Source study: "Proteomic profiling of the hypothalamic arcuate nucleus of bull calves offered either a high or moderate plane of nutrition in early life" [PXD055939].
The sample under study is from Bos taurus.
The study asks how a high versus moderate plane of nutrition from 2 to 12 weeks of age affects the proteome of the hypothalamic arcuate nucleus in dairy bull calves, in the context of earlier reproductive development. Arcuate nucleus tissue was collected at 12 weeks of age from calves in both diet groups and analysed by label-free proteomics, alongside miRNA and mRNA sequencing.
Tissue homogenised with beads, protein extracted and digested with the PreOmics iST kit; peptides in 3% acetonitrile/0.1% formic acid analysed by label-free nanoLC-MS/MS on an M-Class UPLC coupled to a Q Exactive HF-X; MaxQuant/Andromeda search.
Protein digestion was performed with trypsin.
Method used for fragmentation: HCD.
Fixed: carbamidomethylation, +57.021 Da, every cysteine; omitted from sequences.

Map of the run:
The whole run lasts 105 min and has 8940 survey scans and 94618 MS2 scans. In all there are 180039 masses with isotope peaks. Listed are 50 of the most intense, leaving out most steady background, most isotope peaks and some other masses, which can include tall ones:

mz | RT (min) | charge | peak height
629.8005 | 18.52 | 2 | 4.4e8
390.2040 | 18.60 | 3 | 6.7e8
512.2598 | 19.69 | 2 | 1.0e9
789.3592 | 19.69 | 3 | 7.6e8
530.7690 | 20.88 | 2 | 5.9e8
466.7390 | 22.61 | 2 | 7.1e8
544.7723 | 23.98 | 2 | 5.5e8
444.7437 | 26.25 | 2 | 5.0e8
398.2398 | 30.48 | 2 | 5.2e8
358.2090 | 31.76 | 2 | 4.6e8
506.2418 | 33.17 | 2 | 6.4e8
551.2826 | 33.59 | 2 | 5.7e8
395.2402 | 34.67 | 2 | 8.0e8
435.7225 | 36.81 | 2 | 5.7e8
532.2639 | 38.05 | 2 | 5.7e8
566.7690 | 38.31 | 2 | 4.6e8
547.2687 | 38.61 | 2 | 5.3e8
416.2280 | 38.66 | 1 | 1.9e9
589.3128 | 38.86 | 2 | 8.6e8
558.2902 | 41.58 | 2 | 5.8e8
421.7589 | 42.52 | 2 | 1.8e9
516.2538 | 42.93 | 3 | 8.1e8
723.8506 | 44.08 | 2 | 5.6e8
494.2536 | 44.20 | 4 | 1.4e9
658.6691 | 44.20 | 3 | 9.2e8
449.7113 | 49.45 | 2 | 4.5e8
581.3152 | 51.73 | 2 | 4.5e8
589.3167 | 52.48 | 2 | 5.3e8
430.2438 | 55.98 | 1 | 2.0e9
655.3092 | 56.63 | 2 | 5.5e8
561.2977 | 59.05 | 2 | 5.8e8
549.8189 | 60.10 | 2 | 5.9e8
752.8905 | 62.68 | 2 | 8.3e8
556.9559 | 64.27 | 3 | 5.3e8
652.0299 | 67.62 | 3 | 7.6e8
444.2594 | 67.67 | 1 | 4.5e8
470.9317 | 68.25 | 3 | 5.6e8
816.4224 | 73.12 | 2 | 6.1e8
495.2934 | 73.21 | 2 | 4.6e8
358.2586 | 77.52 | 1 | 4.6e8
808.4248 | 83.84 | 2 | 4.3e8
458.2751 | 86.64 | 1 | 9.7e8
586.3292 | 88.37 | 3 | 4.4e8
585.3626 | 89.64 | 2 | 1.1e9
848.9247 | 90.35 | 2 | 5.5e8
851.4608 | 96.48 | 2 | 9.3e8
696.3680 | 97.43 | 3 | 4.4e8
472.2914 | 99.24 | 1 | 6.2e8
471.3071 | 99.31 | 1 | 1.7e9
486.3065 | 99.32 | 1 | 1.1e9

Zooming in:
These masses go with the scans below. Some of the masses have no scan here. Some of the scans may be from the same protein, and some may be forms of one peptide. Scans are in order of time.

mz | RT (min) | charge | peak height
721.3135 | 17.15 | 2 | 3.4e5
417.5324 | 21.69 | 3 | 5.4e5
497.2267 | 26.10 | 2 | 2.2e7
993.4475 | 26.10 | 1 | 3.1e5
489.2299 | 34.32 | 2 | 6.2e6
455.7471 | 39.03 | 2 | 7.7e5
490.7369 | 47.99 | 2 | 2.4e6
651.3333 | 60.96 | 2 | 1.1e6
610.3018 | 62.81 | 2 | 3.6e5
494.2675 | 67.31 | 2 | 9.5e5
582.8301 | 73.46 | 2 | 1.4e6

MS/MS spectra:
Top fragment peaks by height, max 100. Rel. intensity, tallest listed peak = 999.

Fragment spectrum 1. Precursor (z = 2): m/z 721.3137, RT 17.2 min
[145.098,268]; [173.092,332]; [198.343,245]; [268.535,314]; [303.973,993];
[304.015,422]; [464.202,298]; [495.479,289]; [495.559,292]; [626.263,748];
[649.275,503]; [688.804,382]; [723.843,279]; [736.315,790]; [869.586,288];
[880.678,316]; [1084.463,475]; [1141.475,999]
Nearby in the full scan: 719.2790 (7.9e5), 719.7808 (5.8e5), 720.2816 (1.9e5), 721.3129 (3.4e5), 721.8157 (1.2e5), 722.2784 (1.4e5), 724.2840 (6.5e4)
Fragment annotation: a2 145.098, b2 173.092, y4 464.202, y13-H2O(2+) 626.263, y6 649.275, y7 736.315, y11 1084.463, y12 1141.475
Proposed sequence: TAQGGGSFSGQDSDK [0.90]
From: a variant or close relative of Inositol 1,4,5-trisphosphate-gated calcium channel ITPR2 (ITPR2, Q8WN96)

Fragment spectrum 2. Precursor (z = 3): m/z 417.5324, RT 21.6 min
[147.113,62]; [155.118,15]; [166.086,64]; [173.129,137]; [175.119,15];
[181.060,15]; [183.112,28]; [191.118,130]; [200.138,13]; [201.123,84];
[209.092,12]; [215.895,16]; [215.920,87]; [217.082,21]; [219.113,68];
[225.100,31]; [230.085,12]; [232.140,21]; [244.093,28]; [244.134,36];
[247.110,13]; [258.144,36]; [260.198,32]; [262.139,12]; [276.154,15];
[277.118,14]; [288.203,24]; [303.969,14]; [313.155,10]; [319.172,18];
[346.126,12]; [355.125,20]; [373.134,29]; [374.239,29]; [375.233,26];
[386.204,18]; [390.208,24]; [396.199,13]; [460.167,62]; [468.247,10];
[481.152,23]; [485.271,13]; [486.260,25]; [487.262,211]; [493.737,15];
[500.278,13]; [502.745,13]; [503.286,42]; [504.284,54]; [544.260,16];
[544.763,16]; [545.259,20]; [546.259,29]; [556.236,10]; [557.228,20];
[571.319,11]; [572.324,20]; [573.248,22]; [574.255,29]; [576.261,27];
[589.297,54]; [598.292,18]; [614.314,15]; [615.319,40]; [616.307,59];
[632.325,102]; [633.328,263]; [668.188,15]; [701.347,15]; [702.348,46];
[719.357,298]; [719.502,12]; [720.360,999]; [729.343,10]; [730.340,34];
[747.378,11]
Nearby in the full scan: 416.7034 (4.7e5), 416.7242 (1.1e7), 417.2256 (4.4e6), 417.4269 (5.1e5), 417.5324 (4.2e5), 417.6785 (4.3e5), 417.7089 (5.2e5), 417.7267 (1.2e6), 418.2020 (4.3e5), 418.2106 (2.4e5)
Fragment annotation: y1 147.113, b2-CH4SO 183.112, a2 219.113, b2 247.110, y2-H2O 258.144, y2 276.154, precursor-CH4SO(3+) 396.199, y7-H2O(2+) 493.737, y7(2+) 502.745, y8-CH4SO(2+) 544.260, y8-CH4SO(2+) M+1 544.763, y8(2+) 576.261, y5 747.378
Proposed sequence: VM[+15.9949]EQEWREK [0.90]
From: Clathrin light chain B (CLTB, P04975)

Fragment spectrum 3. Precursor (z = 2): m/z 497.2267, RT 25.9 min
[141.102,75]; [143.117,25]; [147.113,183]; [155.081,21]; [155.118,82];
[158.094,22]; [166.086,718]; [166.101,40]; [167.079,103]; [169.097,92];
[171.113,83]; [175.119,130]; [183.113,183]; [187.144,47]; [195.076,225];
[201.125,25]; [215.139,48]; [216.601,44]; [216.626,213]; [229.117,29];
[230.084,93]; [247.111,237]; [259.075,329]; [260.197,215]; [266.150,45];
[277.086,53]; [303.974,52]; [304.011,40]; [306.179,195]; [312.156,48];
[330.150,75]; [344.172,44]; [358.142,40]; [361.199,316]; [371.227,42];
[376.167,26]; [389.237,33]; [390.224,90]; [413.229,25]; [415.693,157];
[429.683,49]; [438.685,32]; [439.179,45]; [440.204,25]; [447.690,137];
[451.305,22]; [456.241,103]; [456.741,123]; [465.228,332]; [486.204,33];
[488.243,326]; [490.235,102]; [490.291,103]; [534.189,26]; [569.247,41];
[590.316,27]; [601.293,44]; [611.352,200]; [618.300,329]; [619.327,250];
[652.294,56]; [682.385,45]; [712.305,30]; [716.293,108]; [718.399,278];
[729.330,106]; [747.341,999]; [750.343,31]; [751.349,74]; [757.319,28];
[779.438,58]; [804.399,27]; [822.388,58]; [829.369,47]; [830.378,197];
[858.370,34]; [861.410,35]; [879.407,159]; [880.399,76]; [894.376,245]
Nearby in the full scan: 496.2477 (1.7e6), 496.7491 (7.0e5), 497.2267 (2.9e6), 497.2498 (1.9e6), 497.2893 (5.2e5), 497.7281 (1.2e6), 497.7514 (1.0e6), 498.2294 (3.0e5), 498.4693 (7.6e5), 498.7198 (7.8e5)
Relative to scan 2, this peptide measures about 257.14 Da lighter. Shared peaks include that scan's b2. Shifted by that mass, divided by the ion's charge: that scan's y5 to 490.235 (y3 here), y8(2+) to 447.690 (y6(2+) here).
Fragment annotation: y1-NH3 158.094, y1 175.119, b2-CH4SO 183.113, b2 247.111, b3-CH4SO 312.156, y2-NH3 344.172, b3-H2O 358.142, y2 361.199, y6-CH4SO(2+) 415.693, y6-H2O(2+) 438.685, y6-NH3(2+) 439.179, y6(2+) 447.690, precursor-CH4SO(2+) 465.228, b4-H2O 486.204, y3 490.235, int(M[+15.9949]EQE) 534.189, y4 618.300, y5-H2O 729.330, y5 747.341, y6-CH4SO 830.378, y6 894.376
Proposed sequence: VM[+15.9949]EQEWR [0.99]
From: Clathrin light chain B (CLTB, P04975)

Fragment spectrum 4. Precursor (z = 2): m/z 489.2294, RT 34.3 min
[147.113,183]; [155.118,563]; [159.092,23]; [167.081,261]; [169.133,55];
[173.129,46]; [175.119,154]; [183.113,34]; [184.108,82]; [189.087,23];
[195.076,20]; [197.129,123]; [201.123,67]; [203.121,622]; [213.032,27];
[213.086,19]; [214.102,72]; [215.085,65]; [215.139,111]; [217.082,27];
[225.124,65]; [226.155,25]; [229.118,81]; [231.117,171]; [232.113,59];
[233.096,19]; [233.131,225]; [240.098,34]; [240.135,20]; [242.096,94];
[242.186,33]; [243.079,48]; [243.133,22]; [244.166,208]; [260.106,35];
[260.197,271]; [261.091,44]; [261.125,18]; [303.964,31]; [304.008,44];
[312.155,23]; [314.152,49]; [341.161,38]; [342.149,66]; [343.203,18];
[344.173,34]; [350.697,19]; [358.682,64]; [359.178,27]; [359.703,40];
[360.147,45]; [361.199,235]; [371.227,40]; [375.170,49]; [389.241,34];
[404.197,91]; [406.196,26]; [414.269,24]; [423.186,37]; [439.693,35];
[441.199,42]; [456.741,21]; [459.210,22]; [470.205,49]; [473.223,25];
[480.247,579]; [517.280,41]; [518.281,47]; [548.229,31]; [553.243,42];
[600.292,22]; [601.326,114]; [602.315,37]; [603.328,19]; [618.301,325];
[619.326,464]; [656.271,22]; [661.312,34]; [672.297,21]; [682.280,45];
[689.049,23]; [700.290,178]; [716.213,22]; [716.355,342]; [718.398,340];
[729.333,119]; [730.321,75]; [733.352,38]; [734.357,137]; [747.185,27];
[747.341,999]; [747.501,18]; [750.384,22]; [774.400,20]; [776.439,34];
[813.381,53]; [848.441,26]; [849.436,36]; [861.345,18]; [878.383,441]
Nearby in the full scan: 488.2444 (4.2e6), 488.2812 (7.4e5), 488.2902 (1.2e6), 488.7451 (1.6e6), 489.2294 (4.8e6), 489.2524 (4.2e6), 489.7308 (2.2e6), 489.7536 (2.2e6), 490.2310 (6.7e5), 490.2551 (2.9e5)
Against scan 3, this peptide measures about 15.99 Da lighter. The peaks in common include that scan's y1, y2, y4 and y5. Moved by the same mass, divided by the ion's charge: scan 3's b2 to 231.117, y6 to 878.383, y6(2+) to 439.693.
Fragment annotation: imm W 159.092, y1 175.119, a2 203.121, b2 231.117, b3-H2O 342.149, y2-NH3 344.173, y2 361.199, y6(2+) 439.693, b4-H2O 470.205, y4-H2O 600.292, y4 618.301, y5-H2O 729.333, y5-NH3 730.321, y5 747.341, y6 878.383
Proposed sequence: VMEQEWR [0.99]
From: Clathrin light chain B (CLTB, P04975)

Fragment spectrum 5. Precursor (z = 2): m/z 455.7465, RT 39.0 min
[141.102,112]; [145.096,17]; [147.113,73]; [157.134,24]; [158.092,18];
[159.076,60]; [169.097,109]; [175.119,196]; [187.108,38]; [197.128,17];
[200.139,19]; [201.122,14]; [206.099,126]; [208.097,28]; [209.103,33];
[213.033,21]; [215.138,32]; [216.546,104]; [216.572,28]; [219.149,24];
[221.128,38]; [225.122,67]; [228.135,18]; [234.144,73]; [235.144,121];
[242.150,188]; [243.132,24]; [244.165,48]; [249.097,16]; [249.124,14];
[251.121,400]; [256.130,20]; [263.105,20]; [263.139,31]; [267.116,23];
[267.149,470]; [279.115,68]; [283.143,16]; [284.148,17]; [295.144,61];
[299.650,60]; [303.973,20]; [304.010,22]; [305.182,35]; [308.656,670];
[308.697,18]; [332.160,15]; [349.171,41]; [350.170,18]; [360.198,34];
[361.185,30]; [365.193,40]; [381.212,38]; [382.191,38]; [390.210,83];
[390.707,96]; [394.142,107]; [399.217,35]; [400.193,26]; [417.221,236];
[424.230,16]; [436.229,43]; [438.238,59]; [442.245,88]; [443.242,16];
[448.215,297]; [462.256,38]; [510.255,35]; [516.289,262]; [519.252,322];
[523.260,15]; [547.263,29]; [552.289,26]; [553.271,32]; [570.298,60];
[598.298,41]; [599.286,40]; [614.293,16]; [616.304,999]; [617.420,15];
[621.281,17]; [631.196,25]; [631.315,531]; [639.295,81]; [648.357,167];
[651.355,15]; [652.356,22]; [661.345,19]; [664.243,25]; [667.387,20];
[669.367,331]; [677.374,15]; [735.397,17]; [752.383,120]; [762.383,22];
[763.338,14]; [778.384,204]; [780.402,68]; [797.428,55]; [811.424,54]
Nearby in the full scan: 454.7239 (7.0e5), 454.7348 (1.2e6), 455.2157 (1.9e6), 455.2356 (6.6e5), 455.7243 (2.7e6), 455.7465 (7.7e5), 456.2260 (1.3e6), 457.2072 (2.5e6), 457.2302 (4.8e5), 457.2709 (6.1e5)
Fragment annotation: y1 147.113, a2 235.144, b2 263.139, b3-H2O 332.160, y3 349.171, b3 350.170, y4 462.256, y6 648.357, y7 811.424
Proposed sequence: VYSVLSDK [0.90]
From: DnaJ homolog subfamily C member 9 (DNAJC9, A0A3Q1NAY5)
Another precursor seems to contribute: MFDVGGQR, charge 2, m/z 455.22; its peaks: y1 175.119, b2 279.115, y3 360.198, b3 394.142, y4 417.221, y5 516.289, y6 631.315, y7 778.384

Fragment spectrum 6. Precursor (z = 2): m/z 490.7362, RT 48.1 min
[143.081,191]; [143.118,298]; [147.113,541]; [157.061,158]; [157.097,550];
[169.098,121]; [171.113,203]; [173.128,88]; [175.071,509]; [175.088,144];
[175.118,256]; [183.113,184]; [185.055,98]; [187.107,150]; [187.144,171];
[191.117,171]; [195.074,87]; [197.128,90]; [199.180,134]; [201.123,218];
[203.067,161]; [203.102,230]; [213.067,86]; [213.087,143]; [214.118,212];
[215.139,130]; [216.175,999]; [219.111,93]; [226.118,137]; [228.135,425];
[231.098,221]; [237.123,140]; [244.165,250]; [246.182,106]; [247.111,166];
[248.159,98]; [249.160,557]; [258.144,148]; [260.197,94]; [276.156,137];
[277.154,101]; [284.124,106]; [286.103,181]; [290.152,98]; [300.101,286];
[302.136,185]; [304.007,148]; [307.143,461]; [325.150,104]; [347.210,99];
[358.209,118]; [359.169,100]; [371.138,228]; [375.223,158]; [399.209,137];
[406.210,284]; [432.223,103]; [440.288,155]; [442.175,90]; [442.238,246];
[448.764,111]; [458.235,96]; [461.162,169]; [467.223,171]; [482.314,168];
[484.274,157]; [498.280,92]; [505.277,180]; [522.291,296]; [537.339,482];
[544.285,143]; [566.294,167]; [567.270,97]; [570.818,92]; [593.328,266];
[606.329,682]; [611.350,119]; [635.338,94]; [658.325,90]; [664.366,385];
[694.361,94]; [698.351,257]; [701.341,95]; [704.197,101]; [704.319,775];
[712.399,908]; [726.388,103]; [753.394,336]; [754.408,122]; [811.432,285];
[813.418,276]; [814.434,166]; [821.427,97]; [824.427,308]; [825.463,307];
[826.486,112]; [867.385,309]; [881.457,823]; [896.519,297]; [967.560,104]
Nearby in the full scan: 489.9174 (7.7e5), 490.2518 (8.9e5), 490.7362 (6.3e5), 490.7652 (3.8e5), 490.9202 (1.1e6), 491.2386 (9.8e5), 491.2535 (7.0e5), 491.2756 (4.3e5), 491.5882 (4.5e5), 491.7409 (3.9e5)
Fragment annotation: y1 147.113, y2 244.165, a2 249.160, b2 277.154, y3 358.209, y4 544.285, y5 704.319, y6 867.385
Proposed sequence: LYCWNPK [0.90]
From: Cytoplasmic aconitate hydratase (ACO1, Q0VCU1)
Another precursor seems to contribute: VGAFTVVCK, charge 2, m/z 490.76; its peaks: b2 157.097, b3 228.135, y2 307.143, y3 406.210, y4 505.277, y5 606.329, y6 753.394, y8 881.457

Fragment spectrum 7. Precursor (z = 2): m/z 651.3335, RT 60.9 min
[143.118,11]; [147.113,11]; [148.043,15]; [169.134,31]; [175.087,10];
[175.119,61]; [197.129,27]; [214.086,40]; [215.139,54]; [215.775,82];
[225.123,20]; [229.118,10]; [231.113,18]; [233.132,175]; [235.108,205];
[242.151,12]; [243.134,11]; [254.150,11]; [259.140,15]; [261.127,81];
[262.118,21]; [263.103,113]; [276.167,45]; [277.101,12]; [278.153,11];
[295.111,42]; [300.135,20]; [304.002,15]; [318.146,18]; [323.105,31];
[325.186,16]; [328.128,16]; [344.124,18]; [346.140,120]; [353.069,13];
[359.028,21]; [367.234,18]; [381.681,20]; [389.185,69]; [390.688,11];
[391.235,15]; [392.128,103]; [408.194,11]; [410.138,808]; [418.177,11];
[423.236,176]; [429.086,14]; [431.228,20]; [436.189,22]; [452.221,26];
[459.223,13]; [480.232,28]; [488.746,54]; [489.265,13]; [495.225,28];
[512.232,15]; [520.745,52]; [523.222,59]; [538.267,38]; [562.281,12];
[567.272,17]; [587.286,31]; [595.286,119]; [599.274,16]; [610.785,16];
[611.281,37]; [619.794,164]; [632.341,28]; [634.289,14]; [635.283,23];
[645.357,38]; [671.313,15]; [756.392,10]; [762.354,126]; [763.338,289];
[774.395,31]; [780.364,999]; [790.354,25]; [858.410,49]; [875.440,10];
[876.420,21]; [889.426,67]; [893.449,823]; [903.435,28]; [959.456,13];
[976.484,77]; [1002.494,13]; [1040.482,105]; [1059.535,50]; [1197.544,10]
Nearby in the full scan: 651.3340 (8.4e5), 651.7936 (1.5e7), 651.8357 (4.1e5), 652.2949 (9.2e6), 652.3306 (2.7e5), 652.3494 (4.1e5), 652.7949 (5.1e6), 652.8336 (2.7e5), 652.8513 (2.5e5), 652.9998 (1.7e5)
Fragment annotation: y1 147.113, a2 215.139, b2-H2O 225.123, b2 243.134, y4 489.265, y6 645.357, y7-H2O 756.392, y7 774.395, y8 889.426, y9 1002.494, y10 1059.535
Proposed sequence: ELGLDEGVDNLK [0.90]
From: DnaJ homolog subfamily C member 9 (DNAJC9, A0A3Q1NAY5)

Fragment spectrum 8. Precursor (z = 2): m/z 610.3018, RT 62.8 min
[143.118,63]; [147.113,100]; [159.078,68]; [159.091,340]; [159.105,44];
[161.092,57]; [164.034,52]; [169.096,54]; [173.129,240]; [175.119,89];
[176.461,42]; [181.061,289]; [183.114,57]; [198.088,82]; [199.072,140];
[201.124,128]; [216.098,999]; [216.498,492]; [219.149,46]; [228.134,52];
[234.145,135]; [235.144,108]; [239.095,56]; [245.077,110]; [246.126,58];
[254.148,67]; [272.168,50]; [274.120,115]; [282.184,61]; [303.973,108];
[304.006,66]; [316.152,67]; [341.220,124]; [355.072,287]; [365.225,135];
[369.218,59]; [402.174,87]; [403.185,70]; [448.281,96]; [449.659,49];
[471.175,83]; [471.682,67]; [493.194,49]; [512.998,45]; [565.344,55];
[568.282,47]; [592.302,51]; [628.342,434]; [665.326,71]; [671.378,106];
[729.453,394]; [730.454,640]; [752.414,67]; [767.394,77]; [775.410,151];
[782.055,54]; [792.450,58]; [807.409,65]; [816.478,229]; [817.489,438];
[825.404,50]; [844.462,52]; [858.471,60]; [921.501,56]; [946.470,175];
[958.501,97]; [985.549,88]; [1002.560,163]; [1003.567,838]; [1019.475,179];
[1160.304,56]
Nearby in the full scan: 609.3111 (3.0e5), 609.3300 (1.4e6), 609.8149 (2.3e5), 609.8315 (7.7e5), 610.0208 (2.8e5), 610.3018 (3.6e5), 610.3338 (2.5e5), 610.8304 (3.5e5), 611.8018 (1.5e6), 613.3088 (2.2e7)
Fragment annotation: a2 173.129, y1 175.119, b2-H2O 183.114, b2 201.124, b3 316.152, y5 628.342, y6 775.410, y8 1019.475
Proposed sequence: SLDEFPEINR [0.90]
From: DEP domain containing 5, GATOR1 subcomplex subunit (DEPDC5, F1MN63)
Another precursor seems to contribute: SQWSPALTISK, charge 2, m/z 609.33; its peaks: y1 147.113, b2 216.098, y2 234.145, b3 402.174, y7 729.453, y8 816.478, y9 1002.560

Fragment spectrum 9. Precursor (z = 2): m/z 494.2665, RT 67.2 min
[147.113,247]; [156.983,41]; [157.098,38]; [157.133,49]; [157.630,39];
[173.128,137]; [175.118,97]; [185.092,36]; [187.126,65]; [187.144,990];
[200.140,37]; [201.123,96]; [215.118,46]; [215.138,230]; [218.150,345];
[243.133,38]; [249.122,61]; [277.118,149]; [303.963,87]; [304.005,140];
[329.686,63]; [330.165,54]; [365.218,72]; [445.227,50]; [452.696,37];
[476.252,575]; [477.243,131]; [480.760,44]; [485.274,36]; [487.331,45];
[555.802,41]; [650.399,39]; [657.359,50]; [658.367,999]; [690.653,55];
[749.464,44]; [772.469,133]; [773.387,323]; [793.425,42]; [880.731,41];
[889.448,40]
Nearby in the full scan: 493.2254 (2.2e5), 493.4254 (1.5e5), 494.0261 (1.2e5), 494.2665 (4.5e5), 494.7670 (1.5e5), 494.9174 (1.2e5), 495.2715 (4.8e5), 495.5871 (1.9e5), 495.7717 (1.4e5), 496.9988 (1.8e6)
Fragment annotation: none made
Proposed sequence: none found

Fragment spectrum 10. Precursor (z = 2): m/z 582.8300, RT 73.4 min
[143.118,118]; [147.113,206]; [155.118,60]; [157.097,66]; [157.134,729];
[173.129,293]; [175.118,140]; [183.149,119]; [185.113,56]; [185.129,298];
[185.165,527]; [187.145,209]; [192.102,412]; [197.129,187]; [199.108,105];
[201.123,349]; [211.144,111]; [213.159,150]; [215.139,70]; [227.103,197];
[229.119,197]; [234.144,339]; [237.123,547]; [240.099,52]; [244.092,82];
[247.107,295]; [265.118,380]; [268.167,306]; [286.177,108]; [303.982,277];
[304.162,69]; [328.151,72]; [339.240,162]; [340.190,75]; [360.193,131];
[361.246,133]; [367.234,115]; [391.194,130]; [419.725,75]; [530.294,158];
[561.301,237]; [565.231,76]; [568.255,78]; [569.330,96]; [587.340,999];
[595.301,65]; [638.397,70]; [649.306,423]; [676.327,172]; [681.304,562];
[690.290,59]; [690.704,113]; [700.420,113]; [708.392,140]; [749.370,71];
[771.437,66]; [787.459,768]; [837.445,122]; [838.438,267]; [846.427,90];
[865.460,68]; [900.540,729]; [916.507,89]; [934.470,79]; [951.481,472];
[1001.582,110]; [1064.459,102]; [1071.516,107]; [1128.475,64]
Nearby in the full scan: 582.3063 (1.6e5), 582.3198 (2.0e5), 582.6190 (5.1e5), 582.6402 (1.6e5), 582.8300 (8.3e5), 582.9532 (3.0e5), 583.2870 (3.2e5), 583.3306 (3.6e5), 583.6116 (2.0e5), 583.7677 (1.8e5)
Fragment annotation: y1 147.113, a2 237.123, b2-H2O 247.107, b2 265.118, int(PET) 328.151, int(IPE) 340.190, b3-H2O 360.193, y3 361.246, y5-H2O 569.330, y5 587.340, y6 700.420, y7 787.459, y8 900.540, y9 1001.582
Proposed sequence: YTISIPETLK [0.99]
From: Cytoplasmic aconitate hydratase (ACO1, Q0VCU1)

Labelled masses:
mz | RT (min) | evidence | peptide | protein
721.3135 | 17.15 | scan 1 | TAQGGGSFSGQDSDK | a variant or close relative of ITPR2
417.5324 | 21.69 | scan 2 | VM[+15.9949]EQEWREK | CLTB
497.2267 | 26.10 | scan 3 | VM[+15.9949]EQEWR | CLTB
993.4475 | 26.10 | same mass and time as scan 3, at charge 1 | VM[+15.9949]EQEWR | CLTB
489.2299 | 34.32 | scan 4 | VMEQEWR | CLTB
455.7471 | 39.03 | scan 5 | VYSVLSDK | DNAJC9
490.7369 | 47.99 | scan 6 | LYCWNPK | ACO1
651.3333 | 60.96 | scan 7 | ELGLDEGVDNLK | DNAJC9
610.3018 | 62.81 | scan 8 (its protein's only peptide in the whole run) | SLDEFPEINR | DEPDC5 (rests on one peptide)
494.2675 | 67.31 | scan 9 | unknown | -
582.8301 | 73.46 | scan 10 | YTISIPETLK | ACO1

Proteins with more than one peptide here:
- Scans 2, 3 and 4: 2 peptides of Clathrin light chain B (CLTB, P04975). These scans cover residues 122-130 of its 228 residues.
- Scans 5 and 7: 2 peptides of DnaJ homolog subfamily C member 9 (DNAJC9, A0A3Q1NAY5). These scans cover residues 65-72 and 206-217 of its 260 residues.
- Scans 6 and 10: 2 peptides of Cytoplasmic aconitate hydratase (ACO1, Q0VCU1). These scans cover residues 633-639 and 835-844 of its 889 residues.